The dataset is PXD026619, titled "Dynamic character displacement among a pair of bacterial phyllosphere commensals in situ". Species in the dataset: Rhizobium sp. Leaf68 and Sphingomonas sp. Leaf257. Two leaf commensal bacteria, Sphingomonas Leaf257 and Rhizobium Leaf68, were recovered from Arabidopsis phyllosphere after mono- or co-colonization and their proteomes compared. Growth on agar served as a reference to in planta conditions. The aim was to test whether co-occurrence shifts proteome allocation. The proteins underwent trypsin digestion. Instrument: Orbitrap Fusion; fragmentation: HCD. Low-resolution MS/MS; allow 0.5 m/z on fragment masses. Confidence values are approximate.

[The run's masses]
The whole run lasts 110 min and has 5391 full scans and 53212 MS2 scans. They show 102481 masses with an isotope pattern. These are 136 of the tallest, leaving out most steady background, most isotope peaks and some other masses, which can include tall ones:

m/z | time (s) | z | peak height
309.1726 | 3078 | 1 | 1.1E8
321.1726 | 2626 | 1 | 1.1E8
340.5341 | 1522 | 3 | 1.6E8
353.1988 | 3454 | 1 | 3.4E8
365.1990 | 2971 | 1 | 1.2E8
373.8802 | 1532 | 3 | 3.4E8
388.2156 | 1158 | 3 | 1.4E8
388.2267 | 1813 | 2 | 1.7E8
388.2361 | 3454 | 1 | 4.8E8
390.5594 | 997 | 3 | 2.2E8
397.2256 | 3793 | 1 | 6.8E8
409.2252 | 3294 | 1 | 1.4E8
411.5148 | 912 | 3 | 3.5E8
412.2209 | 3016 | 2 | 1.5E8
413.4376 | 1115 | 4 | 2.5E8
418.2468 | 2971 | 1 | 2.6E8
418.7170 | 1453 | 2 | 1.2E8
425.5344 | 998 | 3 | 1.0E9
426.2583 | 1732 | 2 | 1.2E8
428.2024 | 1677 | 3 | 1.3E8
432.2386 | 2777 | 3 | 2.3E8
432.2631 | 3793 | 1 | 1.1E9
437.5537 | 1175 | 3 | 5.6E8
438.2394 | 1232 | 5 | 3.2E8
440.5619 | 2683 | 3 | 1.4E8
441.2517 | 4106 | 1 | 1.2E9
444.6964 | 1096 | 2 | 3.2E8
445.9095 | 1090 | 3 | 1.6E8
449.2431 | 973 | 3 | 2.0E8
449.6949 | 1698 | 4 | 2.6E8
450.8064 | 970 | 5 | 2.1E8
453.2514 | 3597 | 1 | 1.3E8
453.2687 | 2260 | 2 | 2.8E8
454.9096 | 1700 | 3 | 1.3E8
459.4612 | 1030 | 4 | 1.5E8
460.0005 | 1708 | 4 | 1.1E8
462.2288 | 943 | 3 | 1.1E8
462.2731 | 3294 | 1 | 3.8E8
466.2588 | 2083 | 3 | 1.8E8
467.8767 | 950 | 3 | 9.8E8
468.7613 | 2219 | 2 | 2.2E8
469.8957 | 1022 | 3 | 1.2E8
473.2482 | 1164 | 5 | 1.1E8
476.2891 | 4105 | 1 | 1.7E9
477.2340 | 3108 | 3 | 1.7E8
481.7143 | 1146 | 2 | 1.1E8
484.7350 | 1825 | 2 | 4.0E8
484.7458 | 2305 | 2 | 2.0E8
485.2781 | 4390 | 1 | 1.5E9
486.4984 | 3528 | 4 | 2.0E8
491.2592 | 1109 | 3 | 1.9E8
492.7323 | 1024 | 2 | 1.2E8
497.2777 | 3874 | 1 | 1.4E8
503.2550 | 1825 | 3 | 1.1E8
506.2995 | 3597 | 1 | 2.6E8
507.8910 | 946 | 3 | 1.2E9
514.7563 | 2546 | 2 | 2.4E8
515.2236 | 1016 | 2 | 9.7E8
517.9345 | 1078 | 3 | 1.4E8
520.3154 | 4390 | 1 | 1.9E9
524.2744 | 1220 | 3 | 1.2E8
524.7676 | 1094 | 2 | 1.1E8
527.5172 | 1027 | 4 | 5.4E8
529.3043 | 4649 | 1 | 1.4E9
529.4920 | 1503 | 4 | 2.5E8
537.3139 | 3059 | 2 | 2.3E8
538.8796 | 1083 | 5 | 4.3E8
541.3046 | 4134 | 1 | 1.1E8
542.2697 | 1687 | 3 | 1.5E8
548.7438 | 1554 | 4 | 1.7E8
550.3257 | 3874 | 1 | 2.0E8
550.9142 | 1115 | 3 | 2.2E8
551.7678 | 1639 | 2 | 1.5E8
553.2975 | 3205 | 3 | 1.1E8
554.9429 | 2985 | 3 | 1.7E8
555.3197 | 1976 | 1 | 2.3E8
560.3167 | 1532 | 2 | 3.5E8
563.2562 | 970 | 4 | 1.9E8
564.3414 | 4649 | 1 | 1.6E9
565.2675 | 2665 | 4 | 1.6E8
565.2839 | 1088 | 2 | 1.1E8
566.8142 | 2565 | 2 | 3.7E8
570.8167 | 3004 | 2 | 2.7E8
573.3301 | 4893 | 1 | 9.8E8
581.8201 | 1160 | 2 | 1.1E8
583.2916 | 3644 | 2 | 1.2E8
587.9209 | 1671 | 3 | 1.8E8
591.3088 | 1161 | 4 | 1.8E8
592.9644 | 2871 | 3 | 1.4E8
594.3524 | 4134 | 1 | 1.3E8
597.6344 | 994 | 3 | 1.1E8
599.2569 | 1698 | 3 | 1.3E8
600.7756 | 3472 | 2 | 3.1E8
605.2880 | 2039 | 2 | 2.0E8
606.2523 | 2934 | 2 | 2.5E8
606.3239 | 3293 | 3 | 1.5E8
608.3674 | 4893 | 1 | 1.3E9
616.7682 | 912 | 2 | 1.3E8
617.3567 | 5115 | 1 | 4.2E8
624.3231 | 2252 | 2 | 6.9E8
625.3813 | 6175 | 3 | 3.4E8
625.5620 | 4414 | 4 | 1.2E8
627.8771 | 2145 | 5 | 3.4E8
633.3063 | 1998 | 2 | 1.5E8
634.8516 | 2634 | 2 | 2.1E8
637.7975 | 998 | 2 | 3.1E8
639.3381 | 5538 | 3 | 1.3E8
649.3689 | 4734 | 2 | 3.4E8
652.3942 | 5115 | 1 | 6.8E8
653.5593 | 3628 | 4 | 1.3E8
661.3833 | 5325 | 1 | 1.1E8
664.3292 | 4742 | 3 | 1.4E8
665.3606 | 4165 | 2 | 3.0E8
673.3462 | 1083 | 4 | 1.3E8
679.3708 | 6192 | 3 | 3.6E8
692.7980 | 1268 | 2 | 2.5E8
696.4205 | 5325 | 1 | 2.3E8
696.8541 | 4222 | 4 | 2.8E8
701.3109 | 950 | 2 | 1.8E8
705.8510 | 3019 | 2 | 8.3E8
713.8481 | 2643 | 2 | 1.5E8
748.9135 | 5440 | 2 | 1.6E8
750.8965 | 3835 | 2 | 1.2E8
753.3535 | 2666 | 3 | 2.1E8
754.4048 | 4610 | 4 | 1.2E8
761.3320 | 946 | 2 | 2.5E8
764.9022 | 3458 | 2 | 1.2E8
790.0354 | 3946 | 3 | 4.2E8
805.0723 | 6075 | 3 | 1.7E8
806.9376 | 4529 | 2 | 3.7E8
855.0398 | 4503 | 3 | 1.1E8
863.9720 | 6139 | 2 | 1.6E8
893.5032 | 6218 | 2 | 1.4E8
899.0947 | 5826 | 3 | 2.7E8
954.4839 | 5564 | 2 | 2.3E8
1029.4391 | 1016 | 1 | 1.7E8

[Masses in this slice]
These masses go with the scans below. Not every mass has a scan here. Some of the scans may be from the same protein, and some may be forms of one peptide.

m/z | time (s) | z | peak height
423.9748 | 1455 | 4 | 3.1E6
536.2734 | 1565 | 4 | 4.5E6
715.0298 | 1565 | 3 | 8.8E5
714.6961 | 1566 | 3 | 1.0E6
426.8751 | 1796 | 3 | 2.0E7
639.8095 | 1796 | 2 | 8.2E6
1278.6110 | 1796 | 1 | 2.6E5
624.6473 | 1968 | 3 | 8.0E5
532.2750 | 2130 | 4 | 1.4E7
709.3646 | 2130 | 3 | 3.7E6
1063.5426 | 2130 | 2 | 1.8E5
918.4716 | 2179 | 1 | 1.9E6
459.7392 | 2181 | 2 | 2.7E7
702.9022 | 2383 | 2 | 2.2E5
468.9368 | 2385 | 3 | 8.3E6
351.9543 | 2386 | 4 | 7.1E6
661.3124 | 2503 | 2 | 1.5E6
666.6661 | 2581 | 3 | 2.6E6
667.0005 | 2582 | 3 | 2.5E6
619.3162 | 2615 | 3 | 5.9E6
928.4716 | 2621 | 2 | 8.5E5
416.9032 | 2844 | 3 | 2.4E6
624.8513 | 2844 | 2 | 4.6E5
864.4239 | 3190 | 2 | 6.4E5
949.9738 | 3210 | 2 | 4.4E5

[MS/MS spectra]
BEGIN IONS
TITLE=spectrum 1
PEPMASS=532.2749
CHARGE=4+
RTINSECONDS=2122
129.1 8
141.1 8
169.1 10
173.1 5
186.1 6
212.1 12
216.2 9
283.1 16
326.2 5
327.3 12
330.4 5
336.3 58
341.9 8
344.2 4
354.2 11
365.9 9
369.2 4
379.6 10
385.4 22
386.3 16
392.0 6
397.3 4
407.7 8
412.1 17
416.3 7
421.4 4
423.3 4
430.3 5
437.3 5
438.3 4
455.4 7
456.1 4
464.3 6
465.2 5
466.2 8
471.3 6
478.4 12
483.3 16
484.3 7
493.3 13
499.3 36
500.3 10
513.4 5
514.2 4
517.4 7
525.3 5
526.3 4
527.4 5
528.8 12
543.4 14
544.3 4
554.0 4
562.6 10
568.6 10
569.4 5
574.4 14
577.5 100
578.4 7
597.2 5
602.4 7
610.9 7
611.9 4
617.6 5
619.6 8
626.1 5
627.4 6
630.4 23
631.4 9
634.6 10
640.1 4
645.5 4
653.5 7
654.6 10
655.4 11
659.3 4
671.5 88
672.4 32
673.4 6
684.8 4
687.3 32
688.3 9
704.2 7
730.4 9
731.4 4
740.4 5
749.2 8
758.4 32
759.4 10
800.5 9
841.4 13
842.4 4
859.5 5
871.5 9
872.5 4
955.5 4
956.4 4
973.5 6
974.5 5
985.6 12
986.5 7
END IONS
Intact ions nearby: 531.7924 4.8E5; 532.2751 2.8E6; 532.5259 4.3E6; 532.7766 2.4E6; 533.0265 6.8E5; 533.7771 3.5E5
Peptide call: NRDIMGATNPANAEPGTIRK (secure)
Ions assigned: 416.3 -> y3 +IRK, 517.4 -> y4 +T, 574.4 -> y5 +G, 671.5 -> y6 +P, 336.3 -> y6++, 800.5 -> y7 +E, 871.5 -> y8 +A, 985.6 -> y9 +N, 493.3 -> y9++, 528.8 -> y10++ +A, 577.5 -> y11++ +P, 385.4 -> y11+++, 634.6 -> y12++ +N, 543.4 -> y16+++, 499.3 -> b4, 630.4 -> b5 +M, 687.3 -> b6 +G, 758.4 -> b7 +A, 859.5 -> b8 +T, 973.5 -> b9 +N, 129.1 -> y1-H2O, 369.2 -> b3-NH3, 841.4 -> b8-H2O, 955.5 -> b9-H2O, 730.4 -> a7, 619.6 -> y18+++ or b12-H2O++, 500.3 -> b4 iso1, 631.4 -> b5 iso1, 672.4 -> y6 iso1, 688.3 -> b6 iso1, 759.4 -> b7 iso1, 872.5 -> y8 iso1, 974.5 -> b9 iso1, 986.5 -> y9 iso1

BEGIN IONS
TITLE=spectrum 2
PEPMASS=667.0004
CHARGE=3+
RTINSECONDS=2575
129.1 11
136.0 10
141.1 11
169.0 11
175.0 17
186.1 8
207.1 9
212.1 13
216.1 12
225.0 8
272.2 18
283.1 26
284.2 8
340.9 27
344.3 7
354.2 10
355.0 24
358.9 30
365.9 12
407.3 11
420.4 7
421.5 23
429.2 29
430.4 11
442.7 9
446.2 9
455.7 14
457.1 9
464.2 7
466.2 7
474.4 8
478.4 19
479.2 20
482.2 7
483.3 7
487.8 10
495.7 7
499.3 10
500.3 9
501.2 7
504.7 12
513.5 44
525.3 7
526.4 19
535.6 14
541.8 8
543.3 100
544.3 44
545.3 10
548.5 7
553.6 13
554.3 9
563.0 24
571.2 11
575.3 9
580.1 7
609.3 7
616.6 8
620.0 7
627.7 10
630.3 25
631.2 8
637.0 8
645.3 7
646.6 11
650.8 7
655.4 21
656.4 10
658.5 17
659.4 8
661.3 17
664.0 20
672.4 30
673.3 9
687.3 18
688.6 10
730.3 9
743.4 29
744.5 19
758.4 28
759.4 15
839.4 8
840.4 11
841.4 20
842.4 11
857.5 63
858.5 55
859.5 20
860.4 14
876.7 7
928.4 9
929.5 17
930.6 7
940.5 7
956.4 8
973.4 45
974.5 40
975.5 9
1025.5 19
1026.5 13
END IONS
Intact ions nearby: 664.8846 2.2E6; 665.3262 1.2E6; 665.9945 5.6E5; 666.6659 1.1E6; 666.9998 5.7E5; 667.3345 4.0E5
Peptide call: NRDIMGATNPANAEPGTIR picked at isotope +1 (secure)
Ions assigned: 175.0 -> y1 +R, 446.2 -> y4 +GTI, 543.3 -> y5 +P, 672.4 -> y6 +E, 743.4 -> y7 +A, 857.5 -> y8 +N, 928.4 -> y9 +A, 1025.5 -> y10 +P, 513.5 -> y10++, 499.3 -> b4, 630.3 -> b5 +M, 687.3 -> b6 +G, 344.3 -> b6++, 758.4 -> b7 +A, 973.4 -> b9 +TN, 664.0 -> b13++, 525.3 -> y5-H2O, 839.4 -> y8-H2O, 840.4 -> y8-NH3, 482.2 -> b4-NH3, 841.4 -> b8-H2O, 429.2 -> y4-NH3 or y8++, 544.3 -> y5 iso1, 631.2 -> b5 iso1, 673.3 -> y6 iso1, 759.4 -> b7 iso1, 1026.5 -> y10 iso1

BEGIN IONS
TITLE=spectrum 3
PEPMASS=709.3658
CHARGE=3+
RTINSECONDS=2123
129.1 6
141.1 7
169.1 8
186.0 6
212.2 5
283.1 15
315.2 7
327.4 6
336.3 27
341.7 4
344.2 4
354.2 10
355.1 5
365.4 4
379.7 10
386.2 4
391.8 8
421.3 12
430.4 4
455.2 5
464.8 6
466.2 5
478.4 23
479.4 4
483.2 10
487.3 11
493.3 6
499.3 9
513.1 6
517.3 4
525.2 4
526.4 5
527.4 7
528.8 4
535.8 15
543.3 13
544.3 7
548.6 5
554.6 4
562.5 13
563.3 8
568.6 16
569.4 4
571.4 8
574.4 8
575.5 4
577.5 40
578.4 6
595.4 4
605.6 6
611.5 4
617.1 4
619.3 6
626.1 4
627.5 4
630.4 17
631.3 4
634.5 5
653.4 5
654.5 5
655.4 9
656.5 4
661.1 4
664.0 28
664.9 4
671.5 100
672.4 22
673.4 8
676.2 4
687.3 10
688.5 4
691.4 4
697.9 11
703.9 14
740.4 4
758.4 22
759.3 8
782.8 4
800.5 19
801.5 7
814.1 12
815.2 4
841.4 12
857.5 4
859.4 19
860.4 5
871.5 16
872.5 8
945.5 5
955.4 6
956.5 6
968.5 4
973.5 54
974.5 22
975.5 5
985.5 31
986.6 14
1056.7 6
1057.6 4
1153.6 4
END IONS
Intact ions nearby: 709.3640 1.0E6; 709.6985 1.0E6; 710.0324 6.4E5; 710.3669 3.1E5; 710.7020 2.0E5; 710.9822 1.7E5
The same neutral mass as scan 1, in a different charge state and at about the same time. Shared peaks include scan 1's y6, y6++, y7, y8, y9, y11++, y12++ and y16+++.
Peptide call: NRDIMGATNPANAEPGTIRK (secure)
Ions assigned: 517.3 -> y4, 574.4 -> y5 +G, 671.5 -> y6 +P, 336.3 -> y6++, 800.5 -> y7 +E, 871.5 -> y8 +A, 985.5 -> y9 +N, 1056.7 -> y10 +A, 1153.6 -> y11 +P, 577.5 -> y11++, 634.5 -> y12++ +N, 543.3 -> y16+++, 386.2 -> b3 +NRD, 499.3 -> b4 +I, 630.4 -> b5 +M, 687.3 -> b6 +G, 758.4 -> b7 +A, 379.7 -> b7++, 859.4 -> b8 +T, 973.5 -> b9 +N, 487.3 -> b9++, 535.8 -> b10++ +P, 571.4 -> b11++ +A, 664.0 -> b13++ +NA, 129.1 -> y1-H2O, 653.4 -> y6-H2O, 968.5 -> y9-NH3, 568.6 -> y11-H2O++, 841.4 -> b8-H2O, 562.5 -> b11-H2O++, 631.3 -> b5 iso1, 672.4 -> y6 iso1, 688.5 -> b6 iso1, 759.3 -> b7 iso1, 801.5 -> y7 iso1, 860.4 -> b8 iso1, 872.5 -> y8 iso1, 974.5 -> b9 iso1, 986.6 -> y9 iso1, 1057.6 -> y10 iso1

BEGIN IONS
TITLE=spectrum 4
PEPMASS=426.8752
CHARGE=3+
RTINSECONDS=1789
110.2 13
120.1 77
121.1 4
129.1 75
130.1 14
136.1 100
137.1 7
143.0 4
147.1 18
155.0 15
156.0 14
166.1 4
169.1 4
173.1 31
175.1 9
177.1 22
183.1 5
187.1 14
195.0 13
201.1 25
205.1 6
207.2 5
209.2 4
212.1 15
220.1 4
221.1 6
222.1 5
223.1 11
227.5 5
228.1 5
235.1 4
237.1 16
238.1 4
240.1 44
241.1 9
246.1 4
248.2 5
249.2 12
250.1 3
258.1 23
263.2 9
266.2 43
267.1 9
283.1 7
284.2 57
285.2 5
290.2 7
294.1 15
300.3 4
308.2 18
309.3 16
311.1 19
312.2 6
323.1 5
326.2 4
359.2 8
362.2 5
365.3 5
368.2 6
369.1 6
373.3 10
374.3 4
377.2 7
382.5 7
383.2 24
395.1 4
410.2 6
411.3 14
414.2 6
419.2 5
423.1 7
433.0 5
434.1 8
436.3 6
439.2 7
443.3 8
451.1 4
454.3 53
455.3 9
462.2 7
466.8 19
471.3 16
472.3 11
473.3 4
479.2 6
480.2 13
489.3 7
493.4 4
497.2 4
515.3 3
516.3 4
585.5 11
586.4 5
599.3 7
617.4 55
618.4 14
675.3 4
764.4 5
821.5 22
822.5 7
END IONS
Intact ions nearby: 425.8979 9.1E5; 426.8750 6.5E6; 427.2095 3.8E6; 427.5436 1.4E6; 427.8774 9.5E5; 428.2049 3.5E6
Peptide call: EQAEGFYAVHK (secure)
Ions assigned: 147.1 -> y1 +K, 284.2 -> y2 +H, 383.2 -> y3 +V, 454.3 -> y4 +A, 617.4 -> y5 +Y, 764.4 -> y6 +F, 821.5 -> y7 +G, 411.3 -> y7++, 258.1 -> b2 +EQ, 515.3 -> b5 +AEG, 129.1 -> y1-H2O, 266.2 -> y2-H2O, 365.3 -> y3-H2O, 436.3 -> y4-H2O, 240.1 -> b2-H2O, 311.1 -> b3-H2O, 249.2 -> b5-H2O++, 110.2 -> immonium H, 120.1 -> immonium F, 136.1 -> immonium Y, 455.3 -> y4 iso1, 618.4 -> y5 iso1, 822.5 -> y7 iso1

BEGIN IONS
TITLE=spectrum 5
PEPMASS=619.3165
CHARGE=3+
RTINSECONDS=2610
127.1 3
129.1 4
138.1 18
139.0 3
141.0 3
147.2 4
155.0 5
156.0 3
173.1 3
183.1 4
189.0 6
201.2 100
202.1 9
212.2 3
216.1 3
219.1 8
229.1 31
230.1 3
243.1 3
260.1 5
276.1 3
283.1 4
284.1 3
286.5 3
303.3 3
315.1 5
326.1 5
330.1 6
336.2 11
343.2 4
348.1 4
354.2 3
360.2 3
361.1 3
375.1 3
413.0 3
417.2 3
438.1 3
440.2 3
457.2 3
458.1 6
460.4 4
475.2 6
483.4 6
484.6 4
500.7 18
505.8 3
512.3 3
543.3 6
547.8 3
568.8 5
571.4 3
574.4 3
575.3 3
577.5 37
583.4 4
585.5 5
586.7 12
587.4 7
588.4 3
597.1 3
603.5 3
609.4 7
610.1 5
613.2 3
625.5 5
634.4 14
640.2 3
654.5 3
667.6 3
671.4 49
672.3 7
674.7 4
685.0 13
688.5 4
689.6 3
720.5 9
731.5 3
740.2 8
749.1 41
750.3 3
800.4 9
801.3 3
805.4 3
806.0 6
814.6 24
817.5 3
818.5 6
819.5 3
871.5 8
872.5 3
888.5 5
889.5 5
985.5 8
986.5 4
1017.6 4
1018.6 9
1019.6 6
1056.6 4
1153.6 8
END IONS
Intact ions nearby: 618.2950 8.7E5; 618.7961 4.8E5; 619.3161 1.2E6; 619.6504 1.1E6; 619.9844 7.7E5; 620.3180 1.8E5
Relative to scan 1, the neutral mass is about 270.14 Da lighter. Shared peaks include that scan's y5, y6, y6++, y7, y8, y11++ and y12++. Shifted by that mass: that scan's b4 to 229.1 (b2 here), b5 to 360.2 (b3 here), b6 to 417.2 (b4 here).
Peptide call: DIMGATNPANAEPGTIRK (secure)
Ions assigned: 147.2 -> y1 +K, 303.3 -> y2 +R, 574.4 -> y5 +GTI, 671.4 -> y6 +P, 336.2 -> y6++, 800.4 -> y7 +E, 871.5 -> y8 +A, 1153.6 -> y11 +PAN, 577.5 -> y11++, 634.4 -> y12++ +N, 685.0 -> y13++ +T, 720.5 -> y14++ +A, 749.1 -> y15++ +G, 814.6 -> y16++ +M, 229.1 -> b2 +DI, 360.2 -> b3 +M, 417.2 -> b4 +G, 129.1 -> y1-H2O, 201.2 -> a2, 672.3 -> y6 iso1, 801.3 -> y7 iso1, 872.5 -> y8 iso1

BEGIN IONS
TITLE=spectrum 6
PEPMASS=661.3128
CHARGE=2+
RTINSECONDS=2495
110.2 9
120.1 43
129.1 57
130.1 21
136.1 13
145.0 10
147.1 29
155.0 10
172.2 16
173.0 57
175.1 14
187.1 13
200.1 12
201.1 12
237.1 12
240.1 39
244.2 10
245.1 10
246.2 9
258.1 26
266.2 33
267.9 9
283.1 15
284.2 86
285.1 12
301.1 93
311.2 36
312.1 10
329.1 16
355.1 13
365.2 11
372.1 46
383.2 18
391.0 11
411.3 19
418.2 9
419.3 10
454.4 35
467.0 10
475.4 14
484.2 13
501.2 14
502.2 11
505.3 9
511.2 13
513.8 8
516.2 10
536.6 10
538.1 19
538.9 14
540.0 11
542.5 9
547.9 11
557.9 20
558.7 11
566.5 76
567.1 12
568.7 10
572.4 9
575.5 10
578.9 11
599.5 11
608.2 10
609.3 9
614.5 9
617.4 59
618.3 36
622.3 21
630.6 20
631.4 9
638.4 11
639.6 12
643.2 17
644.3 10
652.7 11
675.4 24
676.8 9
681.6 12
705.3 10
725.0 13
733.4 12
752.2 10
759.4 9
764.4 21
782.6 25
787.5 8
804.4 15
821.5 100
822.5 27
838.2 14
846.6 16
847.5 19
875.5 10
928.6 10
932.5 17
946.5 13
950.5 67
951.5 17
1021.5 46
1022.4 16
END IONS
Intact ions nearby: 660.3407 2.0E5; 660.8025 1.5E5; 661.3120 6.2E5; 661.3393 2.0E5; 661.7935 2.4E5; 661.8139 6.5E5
Compared with scan 4, the neutral mass is about 43.01 Da heavier. The peaks in common include scan 4's y1, y2, y3, y4, y5, y6, y7 and y7++. Shifted by that mass: scan 4's b2 to 301.1.
Peptide call: (+43.01)-EQAEGFYAVHK (probable)
Ions assigned: 147.1 -> y1 +K, 284.2 -> y2 +H, 383.2 -> y3 +V, 454.4 -> y4 +A, 617.4 -> y5 +Y, 764.4 -> y6 +F, 821.5 -> y7 +G, 411.3 -> y7++, 950.5 -> y8 +E, 1021.5 -> y9 +A, 173.0 -> b1 +(+43.01)-E, 301.1 -> b2 +Q, 372.1 -> b3 +A, 501.2 -> b4 +E, 705.3 -> b6 +GF, 129.1 -> y1-H2O, 266.2 -> y2-H2O, 365.2 -> y3-H2O, 804.4 -> y7-NH3, 283.1 -> b2-H2O, 355.1 -> b3-NH3, 484.2 -> b4-NH3, 110.2 -> immonium H, 120.1 -> immonium F, 136.1 -> immonium Y, 822.5 -> y7 iso1, 951.5 -> y8 iso1, 1022.4 -> y9 iso1

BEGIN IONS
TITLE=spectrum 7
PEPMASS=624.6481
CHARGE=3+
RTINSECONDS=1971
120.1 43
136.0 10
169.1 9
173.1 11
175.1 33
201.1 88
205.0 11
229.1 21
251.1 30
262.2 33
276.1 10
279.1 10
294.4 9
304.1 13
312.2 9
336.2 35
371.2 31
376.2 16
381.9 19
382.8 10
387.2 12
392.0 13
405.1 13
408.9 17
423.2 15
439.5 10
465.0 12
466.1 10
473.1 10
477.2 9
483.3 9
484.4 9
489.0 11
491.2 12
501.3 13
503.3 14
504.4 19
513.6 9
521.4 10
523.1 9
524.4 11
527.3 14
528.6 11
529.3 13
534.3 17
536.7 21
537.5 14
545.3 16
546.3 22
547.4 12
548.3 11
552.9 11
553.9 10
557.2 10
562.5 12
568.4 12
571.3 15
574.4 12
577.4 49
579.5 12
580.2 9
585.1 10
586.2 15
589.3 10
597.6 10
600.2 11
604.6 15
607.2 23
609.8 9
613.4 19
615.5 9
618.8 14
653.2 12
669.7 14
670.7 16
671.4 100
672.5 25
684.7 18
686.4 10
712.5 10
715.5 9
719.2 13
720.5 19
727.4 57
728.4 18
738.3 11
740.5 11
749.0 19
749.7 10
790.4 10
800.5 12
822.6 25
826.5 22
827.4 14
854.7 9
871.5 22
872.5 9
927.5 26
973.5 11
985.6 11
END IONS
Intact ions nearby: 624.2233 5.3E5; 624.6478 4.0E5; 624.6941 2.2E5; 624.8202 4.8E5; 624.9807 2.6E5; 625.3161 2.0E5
Compared with scan 5, the neutral mass is about 15.99 Da heavier. Shared peaks include scan 5's b2, y5, y6, y6++, y7, y8, y11++ and y15++. Shifted by that mass, divided by the ion's charge: that scan's b3 to 376.2, y16++ to 822.6.
Peptide call: DIM(+15.99)GATNPANAEPGTIRK (secure)
Ions assigned: 574.4 -> y5, 671.4 -> y6 +P, 336.2 -> y6++, 800.5 -> y7 +E, 871.5 -> y8 +A, 985.6 -> y9 +N, 577.4 -> y11++ +PA, 749.0 -> y15++, 822.6 -> y16++ +M(+15.99), 229.1 -> b2 +DI, 376.2 -> b3 +M(+15.99), 501.3 -> b10++, 201.1 -> a2, 672.5 -> y6 iso1, 872.5 -> y8 iso1

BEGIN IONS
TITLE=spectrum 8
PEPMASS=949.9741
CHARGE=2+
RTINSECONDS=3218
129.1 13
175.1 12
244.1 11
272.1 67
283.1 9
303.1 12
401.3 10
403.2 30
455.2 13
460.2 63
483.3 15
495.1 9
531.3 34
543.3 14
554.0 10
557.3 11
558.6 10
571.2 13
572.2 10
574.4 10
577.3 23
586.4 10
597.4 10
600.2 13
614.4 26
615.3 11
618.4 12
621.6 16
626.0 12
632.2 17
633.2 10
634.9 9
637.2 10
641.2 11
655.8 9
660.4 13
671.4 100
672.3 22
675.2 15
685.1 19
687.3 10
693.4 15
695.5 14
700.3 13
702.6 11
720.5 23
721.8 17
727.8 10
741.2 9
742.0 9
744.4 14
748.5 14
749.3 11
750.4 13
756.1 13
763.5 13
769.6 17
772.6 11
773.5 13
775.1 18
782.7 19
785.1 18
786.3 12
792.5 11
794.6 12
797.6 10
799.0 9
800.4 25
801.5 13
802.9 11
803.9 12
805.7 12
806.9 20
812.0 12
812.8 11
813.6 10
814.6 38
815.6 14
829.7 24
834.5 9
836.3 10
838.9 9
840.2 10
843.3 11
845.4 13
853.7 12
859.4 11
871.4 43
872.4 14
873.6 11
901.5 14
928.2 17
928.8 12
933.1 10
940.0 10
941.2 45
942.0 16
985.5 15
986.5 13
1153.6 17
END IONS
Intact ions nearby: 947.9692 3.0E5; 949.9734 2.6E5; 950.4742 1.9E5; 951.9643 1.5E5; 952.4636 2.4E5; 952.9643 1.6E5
Against scan 5, the neutral mass is about 43.01 Da heavier. The peaks in common include scan 5's y5, y6, y7, y8, y11, y11++, y14++ and y16++. Shifted by that mass: scan 5's b2 to 272.1, b3 to 403.2, b4 to 460.2.
Peptide call: (+43.01)-DIMGATNPANAEPGTIRK (probable)
Ions assigned: 303.1 -> y2 +RK, 574.4 -> y5 +GTI, 671.4 -> y6 +P, 800.4 -> y7 +E, 871.4 -> y8 +A, 985.5 -> y9 +N, 1153.6 -> y11 +PA, 577.3 -> y11++, 720.5 -> y14++ +ATN, 814.6 -> y16++ +MG, 272.1 -> b2 +(+43.01)-DI, 403.2 -> b3 +M, 460.2 -> b4 +G, 531.3 -> b5 +A, 632.2 -> b6 +T, 843.3 -> b8 +NP, 129.1 -> y1-H2O, 244.1 -> a2, 941.2 -> parent-H2O++, 672.3 -> y6 iso1, 801.5 -> y7 iso1, 872.4 -> y8 iso1

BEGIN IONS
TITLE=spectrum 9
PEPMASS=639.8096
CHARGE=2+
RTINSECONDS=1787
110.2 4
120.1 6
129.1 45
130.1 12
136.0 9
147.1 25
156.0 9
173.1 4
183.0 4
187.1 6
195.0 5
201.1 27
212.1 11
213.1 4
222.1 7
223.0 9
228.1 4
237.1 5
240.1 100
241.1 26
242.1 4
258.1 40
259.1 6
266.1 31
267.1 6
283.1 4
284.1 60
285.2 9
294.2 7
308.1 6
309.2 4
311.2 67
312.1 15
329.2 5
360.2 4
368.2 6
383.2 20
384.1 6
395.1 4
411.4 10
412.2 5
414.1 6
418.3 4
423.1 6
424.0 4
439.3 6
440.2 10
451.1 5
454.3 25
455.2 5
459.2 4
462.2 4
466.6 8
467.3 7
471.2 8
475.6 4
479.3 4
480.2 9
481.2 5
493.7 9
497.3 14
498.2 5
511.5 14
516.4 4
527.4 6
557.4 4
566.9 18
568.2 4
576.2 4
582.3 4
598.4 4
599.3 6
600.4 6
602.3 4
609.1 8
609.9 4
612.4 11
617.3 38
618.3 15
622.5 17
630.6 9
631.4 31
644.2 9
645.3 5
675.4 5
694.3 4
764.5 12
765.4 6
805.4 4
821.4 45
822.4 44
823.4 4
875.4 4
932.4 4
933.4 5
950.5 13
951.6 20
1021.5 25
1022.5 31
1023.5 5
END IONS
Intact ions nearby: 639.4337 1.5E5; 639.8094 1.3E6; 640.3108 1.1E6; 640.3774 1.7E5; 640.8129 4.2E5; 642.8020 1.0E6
Same neutral mass as scan 4, in a different charge state and at about the same time. Shared peaks include scan 4's y1, y2, y3, y4, y5, y6, y7 and y7++.
Peptide call: EQAEGFYAVHK (secure)
Ions assigned: 147.1 -> y1 +K, 284.1 -> y2 +H, 383.2 -> y3 +V, 454.3 -> y4 +A, 617.3 -> y5 +Y, 764.5 -> y6 +F, 821.4 -> y7 +G, 411.4 -> y7++, 950.5 -> y8 +E, 1021.5 -> y9 +A, 511.5 -> y9++, 258.1 -> b2 +EQ, 329.2 -> b3 +A, 129.1 -> y1-H2O, 266.1 -> y2-H2O, 599.3 -> y5-H2O, 932.4 -> y8-H2O, 933.4 -> y8-NH3, 240.1 -> b2-H2O, 311.2 -> b3-H2O, 440.2 -> b4-H2O, 497.3 -> b5-H2O, 644.2 -> b6-H2O, 120.1 -> immonium F, 136.0 -> immonium Y, 384.1 -> y3 iso1, 455.2 -> y4 iso1, 618.3 -> y5 iso1, 765.4 -> y6 iso1

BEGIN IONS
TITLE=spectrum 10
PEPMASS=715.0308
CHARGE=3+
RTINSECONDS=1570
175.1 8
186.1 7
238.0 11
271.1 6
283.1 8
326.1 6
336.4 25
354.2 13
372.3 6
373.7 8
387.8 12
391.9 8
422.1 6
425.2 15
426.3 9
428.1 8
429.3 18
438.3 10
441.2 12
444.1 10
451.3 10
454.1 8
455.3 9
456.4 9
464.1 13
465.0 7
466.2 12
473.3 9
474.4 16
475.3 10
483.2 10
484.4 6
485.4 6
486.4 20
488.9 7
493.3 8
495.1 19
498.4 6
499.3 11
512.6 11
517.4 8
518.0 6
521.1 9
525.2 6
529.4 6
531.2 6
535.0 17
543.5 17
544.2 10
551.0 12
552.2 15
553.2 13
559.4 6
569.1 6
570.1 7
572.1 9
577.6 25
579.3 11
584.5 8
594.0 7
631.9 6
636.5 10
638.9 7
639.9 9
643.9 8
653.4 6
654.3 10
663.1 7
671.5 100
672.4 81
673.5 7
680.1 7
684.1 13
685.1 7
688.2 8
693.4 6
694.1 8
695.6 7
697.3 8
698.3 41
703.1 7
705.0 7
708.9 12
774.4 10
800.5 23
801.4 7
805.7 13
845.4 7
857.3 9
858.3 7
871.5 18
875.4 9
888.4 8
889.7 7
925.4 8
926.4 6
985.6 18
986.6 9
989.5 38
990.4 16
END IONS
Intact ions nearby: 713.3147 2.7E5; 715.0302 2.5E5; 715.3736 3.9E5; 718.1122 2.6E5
Peptide call: NRDIM(+15.99)GATNPANAEPGTIRK picked at isotope +1 (secure)
Ions assigned: 517.4 -> y4, 671.5 -> y6 +PG, 800.5 -> y7 +E, 871.5 -> y8 +A, 985.6 -> y9 +N, 577.6 -> y11++ +PA, 499.3 -> b4, 774.4 -> b7 +M(+15.99)GA, 387.8 -> b7++, 875.4 -> b8 +T, 438.3 -> b8++, 989.5 -> b9 +N, 579.3 -> b11++ +PA, 636.5 -> b12++ +N, 653.4 -> y6-H2O, 708.9 -> parent-H2O+++, 801.4 -> y7 iso1, 986.6 -> y9 iso1, 990.4 -> b9 iso1

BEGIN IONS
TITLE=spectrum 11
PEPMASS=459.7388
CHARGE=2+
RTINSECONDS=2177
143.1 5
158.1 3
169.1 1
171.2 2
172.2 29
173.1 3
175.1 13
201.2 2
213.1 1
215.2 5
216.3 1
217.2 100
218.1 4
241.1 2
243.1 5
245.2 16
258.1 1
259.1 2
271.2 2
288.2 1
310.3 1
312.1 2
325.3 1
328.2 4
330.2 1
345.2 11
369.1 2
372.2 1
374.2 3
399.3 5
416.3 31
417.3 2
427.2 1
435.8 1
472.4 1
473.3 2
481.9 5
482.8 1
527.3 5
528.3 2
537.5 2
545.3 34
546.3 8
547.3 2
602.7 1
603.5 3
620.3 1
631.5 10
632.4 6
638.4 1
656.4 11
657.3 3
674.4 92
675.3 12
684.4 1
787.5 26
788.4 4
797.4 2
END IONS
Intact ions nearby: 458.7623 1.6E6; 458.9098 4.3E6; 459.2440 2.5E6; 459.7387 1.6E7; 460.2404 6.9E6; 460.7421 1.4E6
Peptide call: MLEEAGLR (secure)
Ions assigned: 175.1 -> y1 +R, 345.2 -> y3 +GL, 416.3 -> y4 +A, 545.3 -> y5 +E, 674.4 -> y6 +E, 787.5 -> y7 +L, 245.2 -> b2 +ML, 374.2 -> b3 +E, 158.1 -> y1-NH3, 271.2 -> y2-NH3, 328.2 -> y3-NH3, 399.3 -> y4-NH3, 527.3 -> y5-H2O, 656.4 -> y6-H2O, 217.2 -> a2, 417.3 -> y4 iso1, 546.3 -> y5 iso1, 675.3 -> y6 iso1, 788.4 -> y7 iso1

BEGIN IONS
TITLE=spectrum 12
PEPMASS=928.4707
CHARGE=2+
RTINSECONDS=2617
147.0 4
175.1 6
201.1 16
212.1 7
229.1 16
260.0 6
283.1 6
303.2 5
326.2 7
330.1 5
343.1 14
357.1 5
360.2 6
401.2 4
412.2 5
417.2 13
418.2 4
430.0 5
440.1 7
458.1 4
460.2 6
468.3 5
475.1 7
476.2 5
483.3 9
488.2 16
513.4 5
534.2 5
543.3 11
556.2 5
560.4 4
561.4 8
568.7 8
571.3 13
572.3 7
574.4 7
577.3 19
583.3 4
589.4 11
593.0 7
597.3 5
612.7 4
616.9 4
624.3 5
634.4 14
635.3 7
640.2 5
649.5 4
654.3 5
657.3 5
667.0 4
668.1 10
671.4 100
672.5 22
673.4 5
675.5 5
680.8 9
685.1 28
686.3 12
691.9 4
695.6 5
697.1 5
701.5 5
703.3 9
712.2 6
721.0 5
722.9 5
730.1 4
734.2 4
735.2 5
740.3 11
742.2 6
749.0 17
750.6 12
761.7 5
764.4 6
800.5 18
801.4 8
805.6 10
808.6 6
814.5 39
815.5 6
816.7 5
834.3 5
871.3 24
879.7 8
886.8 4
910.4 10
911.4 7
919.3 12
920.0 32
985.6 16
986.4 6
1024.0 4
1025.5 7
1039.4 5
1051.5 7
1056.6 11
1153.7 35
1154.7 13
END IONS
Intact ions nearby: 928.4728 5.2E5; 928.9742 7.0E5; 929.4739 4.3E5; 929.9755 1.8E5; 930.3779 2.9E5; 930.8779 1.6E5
Same neutral mass as scan 5, at another charge and at about the same time. Recurring here: scan 5's y2, y5, y6, y11, y11++, y12++, y15++ and y16++.
Peptide call: DIMGATNPANAEPGTIRK (secure)
Ions assigned: 303.2 -> y2 +RK, 574.4 -> y5 +GTI, 671.4 -> y6 +P, 985.6 -> y9 +NAE, 1056.6 -> y10 +A, 1153.7 -> y11 +P, 577.3 -> y11++, 634.4 -> y12++ +N, 749.0 -> y15++ +GAT, 814.5 -> y16++ +M, 229.1 -> b2 +DI, 360.2 -> b3 +M, 417.2 -> b4 +G, 488.2 -> b5 +A, 589.4 -> b6 +T, 703.3 -> b7 +N, 871.3 -> b9 +PA, 805.6 -> y16-H2O++, 571.3 -> b6-H2O, 1039.4 -> b11-NH3, 201.1 -> a2, 460.2 -> a5, 561.4 -> a6, 800.5 -> y7 or b8, 418.2 -> b4 iso1, 672.5 -> y6 iso1, 986.4 -> y9 iso1, 1154.7 -> y11 iso1

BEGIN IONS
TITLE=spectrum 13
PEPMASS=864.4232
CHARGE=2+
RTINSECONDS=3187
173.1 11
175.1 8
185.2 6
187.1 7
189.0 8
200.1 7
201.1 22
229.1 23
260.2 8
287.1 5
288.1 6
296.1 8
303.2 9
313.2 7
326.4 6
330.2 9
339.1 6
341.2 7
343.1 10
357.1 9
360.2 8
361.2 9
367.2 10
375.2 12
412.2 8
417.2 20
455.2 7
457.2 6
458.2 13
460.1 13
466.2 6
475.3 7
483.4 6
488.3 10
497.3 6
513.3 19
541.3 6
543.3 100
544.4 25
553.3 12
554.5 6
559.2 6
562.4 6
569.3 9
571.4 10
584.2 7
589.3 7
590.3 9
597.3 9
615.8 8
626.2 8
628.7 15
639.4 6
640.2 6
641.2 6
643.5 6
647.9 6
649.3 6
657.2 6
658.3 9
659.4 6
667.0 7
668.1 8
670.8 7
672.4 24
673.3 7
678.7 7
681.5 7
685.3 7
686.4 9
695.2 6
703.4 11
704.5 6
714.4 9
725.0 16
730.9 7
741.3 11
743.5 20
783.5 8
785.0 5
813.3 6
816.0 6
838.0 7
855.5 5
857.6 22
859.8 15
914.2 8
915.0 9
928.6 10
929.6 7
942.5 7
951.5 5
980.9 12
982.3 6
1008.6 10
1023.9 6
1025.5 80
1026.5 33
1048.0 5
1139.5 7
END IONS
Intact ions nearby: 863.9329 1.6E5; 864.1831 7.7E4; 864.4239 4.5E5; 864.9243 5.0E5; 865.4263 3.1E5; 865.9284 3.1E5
Compared with scan 12, this peptide measures about 128.10 Da lighter. The peaks in common include that scan's b2, b3, b4, b5, b6 and b7. Shifted by that mass: that scan's y2 to 175.1 (y1 here), y6 to 543.3 (y5 here), y9 to 857.6 (y8 here), y10 to 928.6 (y9 here), y11 to 1025.5 (y10 here).
Peptide call: DIMGATNPANAEPGTIR (secure)
Ions assigned: 175.1 -> y1 +R, 288.1 -> y2 +I, 543.3 -> y5 +PGT, 672.4 -> y6 +E, 743.5 -> y7 +A, 857.6 -> y8 +N, 928.6 -> y9 +A, 1025.5 -> y10 +P, 513.3 -> y10++, 1139.5 -> y11 +N, 229.1 -> b2 +DI, 360.2 -> b3 +M, 417.2 -> b4 +G, 488.3 -> b5 +A, 589.3 -> b6 +T, 703.4 -> b7 +N, 571.4 -> b6-H2O, 685.3 -> b7-H2O, 686.4 -> b7-NH3, 201.1 -> a2, 544.4 -> y5 iso1, 673.3 -> y6 iso1, 704.5 -> b7 iso1, 929.6 -> y9 iso1, 1026.5 -> y10 iso1

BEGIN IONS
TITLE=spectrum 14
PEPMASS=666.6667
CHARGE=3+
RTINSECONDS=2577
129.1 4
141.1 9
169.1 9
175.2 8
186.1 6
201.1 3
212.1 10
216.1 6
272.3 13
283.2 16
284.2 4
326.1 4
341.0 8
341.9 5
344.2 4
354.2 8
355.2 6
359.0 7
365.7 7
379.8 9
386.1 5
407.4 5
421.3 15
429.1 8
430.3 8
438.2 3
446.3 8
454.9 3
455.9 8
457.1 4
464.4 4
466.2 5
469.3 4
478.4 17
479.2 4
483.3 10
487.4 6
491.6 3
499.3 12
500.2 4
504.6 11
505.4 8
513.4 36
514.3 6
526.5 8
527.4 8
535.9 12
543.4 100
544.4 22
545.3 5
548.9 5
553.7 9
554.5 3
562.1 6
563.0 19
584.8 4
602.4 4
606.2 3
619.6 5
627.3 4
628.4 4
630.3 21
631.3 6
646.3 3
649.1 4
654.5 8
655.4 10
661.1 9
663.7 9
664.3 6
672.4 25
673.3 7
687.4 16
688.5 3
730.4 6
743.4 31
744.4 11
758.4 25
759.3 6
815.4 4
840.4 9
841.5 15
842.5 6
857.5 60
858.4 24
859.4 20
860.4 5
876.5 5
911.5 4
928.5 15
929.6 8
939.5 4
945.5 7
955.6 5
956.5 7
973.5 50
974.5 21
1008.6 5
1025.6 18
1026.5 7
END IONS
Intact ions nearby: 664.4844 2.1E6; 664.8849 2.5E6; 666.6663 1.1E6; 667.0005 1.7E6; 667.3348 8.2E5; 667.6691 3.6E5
Compared with scan 1, the neutral mass is about 128.09 Da lighter. Recurring here: that scan's b4, b5, b6, b7 and b9. Moved by the same mass, divided by the ion's charge: scan 1's y5 to 446.3 (y4 here), y6 to 543.4 (y5 here), y6++ to 272.3 (y5++ here), y7 to 672.4 (y6 here), y8 to 743.4 (y7 here).
Peptide call: NRDIMGATNPANAEPGTIR (secure)
Ions assigned: 175.2 -> y1 +R, 446.3 -> y4 +GTI, 543.4 -> y5 +P, 272.3 -> y5++, 672.4 -> y6 +E, 743.4 -> y7 +A, 857.5 -> y8 +N, 928.5 -> y9 +A, 1025.6 -> y10 +P, 513.4 -> y10++, 499.3 -> b4, 630.3 -> b5 +M, 687.4 -> b6 +G, 758.4 -> b7 +A, 379.8 -> b7++, 973.5 -> b9 +TN, 487.4 -> b9++, 535.9 -> b10++ +P, 840.4 -> y8-NH3, 841.5 -> b8-H2O, 478.4 -> b9-H2O++, 500.2 -> b4 iso1, 544.4 -> y5 iso1, 631.3 -> b5 iso1, 673.3 -> y6 iso1, 688.5 -> b6 iso1, 744.4 -> y7 iso1, 759.3 -> b7 iso1, 842.5 -> b8-H2O iso1, 858.4 -> y8 iso1, 929.6 -> y9 iso1, 974.5 -> b9 iso1, 1026.5 -> y10 iso1

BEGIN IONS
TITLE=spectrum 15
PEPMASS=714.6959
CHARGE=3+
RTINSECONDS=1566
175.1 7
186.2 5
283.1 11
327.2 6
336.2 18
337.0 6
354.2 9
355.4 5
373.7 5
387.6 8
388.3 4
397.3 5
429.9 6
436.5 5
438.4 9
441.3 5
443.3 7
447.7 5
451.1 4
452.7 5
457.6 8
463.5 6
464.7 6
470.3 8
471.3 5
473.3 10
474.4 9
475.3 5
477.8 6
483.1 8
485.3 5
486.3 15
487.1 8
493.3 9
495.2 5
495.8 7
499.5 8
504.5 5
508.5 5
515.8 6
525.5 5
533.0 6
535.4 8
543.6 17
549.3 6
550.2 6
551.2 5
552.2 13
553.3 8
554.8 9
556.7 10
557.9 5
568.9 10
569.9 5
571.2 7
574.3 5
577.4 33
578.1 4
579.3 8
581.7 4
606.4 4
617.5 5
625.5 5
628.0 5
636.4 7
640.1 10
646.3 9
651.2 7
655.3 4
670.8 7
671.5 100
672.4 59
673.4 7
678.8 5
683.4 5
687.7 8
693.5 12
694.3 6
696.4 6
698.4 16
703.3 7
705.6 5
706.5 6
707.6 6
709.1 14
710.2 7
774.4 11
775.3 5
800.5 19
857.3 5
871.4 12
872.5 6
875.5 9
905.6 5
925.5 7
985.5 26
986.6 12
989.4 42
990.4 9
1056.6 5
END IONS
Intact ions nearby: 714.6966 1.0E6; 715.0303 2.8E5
Compared with scan 3, this peptide measures about 15.99 Da heavier. Recurring here: that scan's y5, y6, y6++, y7, y8, y9, y10 and y11++. Shifted by that mass, divided by the ion's charge: that scan's b5 to 646.3, b6 to 703.3, b7 to 774.4, b7++ to 387.6, b8 to 875.5.
Peptide call: NRDIM(+15.99)GATNPANAEPGTIRK (secure)
Ions assigned: 574.3 -> y5, 671.5 -> y6 +P, 336.2 -> y6++, 800.5 -> y7 +E, 871.4 -> y8 +A, 985.5 -> y9 +N, 493.3 -> y9++, 1056.6 -> y10 +A, 577.4 -> y11++ +P, 646.3 -> b5, 703.3 -> b6 +G, 774.4 -> b7 +A, 387.6 -> b7++, 875.5 -> b8 +T, 438.4 -> b8++, 989.4 -> b9 +N, 579.3 -> b11++ +PA, 636.4 -> b12++ +N, 709.1 -> parent-H2O+++, 775.3 -> b7 iso1, 872.5 -> y8 iso1, 986.6 -> y9 iso1, 990.4 -> b9 iso1

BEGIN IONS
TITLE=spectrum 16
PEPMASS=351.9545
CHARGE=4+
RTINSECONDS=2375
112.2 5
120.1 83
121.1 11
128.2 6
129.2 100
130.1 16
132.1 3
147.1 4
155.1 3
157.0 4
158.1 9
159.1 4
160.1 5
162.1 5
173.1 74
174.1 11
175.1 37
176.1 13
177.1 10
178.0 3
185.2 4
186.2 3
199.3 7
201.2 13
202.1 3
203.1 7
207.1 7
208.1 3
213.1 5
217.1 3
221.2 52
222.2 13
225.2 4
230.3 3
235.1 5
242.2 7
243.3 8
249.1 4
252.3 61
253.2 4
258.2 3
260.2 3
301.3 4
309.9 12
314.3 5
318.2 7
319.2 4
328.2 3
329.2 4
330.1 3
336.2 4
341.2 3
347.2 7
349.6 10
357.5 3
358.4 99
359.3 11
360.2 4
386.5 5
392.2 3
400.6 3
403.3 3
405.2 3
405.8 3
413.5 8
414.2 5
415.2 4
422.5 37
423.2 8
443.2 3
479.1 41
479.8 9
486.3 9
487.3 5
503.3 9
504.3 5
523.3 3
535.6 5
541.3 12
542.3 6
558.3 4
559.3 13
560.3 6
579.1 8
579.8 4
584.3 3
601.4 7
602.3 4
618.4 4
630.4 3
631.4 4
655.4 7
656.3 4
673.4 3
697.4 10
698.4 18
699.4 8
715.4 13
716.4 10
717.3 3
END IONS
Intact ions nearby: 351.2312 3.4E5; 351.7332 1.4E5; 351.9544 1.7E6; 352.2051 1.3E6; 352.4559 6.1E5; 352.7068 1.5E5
Peptide call: TFSIIKPDATRR (secure)
Ions assigned: 175.1 -> y1 +R, 503.3 -> y4 +ATR, 252.3 -> y4++, 618.4 -> y5 +D, 309.9 -> y5++, 715.4 -> y6 +P, 358.4 -> y6++, 422.5 -> y7++ +K, 479.1 -> y8++ +I, 579.1 -> y10++ +SI, 249.1 -> b2 +TF, 336.2 -> b3 +S, 158.1 -> y1-NH3, 486.3 -> y4-NH3, 698.4 -> y6-NH3, 221.2 -> a2, 120.1 -> immonium F, 699.4 -> y6-NH3 iso1

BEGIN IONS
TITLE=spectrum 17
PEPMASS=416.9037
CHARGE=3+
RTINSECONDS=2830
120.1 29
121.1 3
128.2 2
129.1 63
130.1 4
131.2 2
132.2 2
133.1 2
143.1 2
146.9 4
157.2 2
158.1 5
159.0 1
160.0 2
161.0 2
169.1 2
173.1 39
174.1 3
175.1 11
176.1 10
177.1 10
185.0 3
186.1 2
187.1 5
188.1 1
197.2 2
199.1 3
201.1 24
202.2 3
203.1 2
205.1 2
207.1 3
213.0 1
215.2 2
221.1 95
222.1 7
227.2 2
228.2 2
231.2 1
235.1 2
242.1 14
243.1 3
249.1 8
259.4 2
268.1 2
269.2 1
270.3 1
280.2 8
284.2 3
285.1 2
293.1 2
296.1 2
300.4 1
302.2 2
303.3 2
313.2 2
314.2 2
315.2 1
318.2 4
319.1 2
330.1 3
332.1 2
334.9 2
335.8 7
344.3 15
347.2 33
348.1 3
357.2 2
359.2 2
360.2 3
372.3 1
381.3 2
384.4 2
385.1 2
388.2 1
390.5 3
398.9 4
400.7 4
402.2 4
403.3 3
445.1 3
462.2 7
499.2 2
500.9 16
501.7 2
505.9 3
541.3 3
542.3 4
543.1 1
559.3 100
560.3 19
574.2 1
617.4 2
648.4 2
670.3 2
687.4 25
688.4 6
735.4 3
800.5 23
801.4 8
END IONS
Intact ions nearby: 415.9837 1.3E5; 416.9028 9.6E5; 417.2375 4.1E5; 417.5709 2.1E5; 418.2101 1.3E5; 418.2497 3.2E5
Compared with scan 16, this peptide measures about 156.10 Da lighter. Shared peaks include scan 16's b2 and y1. Shifted by that mass, divided by the ion's charge: scan 16's y4 to 347.2 (y3 here), y5 to 462.2 (y4 here), y6 to 559.3 (y5 here), y6++ to 280.2 (y5++ here), y7++ to 344.3 (y6++ here).
Peptide call: TFSIIKPDATR (secure)
Ions assigned: 175.1 -> y1 +R, 347.2 -> y3 +AT, 462.2 -> y4 +D, 559.3 -> y5 +P, 280.2 -> y5++, 687.4 -> y6 +K, 344.3 -> y6++, 800.5 -> y7 +I, 500.9 -> y9++ +SI, 249.1 -> b2 +TF, 158.1 -> y1-NH3, 330.1 -> y3-NH3, 221.1 -> a2, 120.1 -> immonium F, 560.3 -> y5 iso1, 688.4 -> y6 iso1, 801.4 -> y7 iso1

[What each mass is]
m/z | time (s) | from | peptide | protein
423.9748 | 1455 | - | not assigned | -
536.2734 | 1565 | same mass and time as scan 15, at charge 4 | NRDIM(+15.99)GATNPANAEPGTIRK | ndk
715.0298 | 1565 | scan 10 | NRDIM(+15.99)GATNPANAEPGTIRK picked at isotope +1 | ndk
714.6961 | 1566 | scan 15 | NRDIM(+15.99)GATNPANAEPGTIRK | ndk
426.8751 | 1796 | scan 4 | EQAEGFYAVHK | ndk
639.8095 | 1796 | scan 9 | EQAEGFYAVHK | ndk
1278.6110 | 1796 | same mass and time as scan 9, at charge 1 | EQAEGFYAVHK | ndk
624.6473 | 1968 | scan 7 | DIM(+15.99)GATNPANAEPGTIRK | ndk
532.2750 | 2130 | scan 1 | NRDIMGATNPANAEPGTIRK | ndk
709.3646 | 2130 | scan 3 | NRDIMGATNPANAEPGTIRK | ndk
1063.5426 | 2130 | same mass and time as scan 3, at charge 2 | NRDIMGATNPANAEPGTIRK | ndk
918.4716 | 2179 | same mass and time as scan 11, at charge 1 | MLEEAGLR | ndk
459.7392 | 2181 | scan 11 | MLEEAGLR | ndk
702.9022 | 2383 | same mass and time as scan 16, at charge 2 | TFSIIKPDATRR | ndk
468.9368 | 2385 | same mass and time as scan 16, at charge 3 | TFSIIKPDATRR | ndk
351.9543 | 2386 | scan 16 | TFSIIKPDATRR | ndk
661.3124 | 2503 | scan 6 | (+43.01)-EQAEGFYAVHK | ndk
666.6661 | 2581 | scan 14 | NRDIMGATNPANAEPGTIR | ndk
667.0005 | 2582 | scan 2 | NRDIMGATNPANAEPGTIR picked at isotope +1 | ndk
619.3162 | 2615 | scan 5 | DIMGATNPANAEPGTIRK | ndk
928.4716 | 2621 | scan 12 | DIMGATNPANAEPGTIRK | ndk
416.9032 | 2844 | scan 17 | TFSIIKPDATR | ndk
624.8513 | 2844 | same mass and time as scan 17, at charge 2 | TFSIIKPDATR | ndk
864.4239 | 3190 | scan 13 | DIMGATNPANAEPGTIR | ndk
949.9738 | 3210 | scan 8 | (+43.01)-DIMGATNPANAEPGTIRK | ndk

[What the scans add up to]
- Scans 1, 2, 3, 4, 5, 6, 7, 8, 9, 10, 11, 12, 13, 14, 15, 16 and 17: 8 peptides of Nucleoside diphosphate kinase (ndk, A0A7Y7QU63, Sphingomonas sanguinis). These scans cover residues 6-17, 26-33, 45-55 and 86-105 of its 140 residues.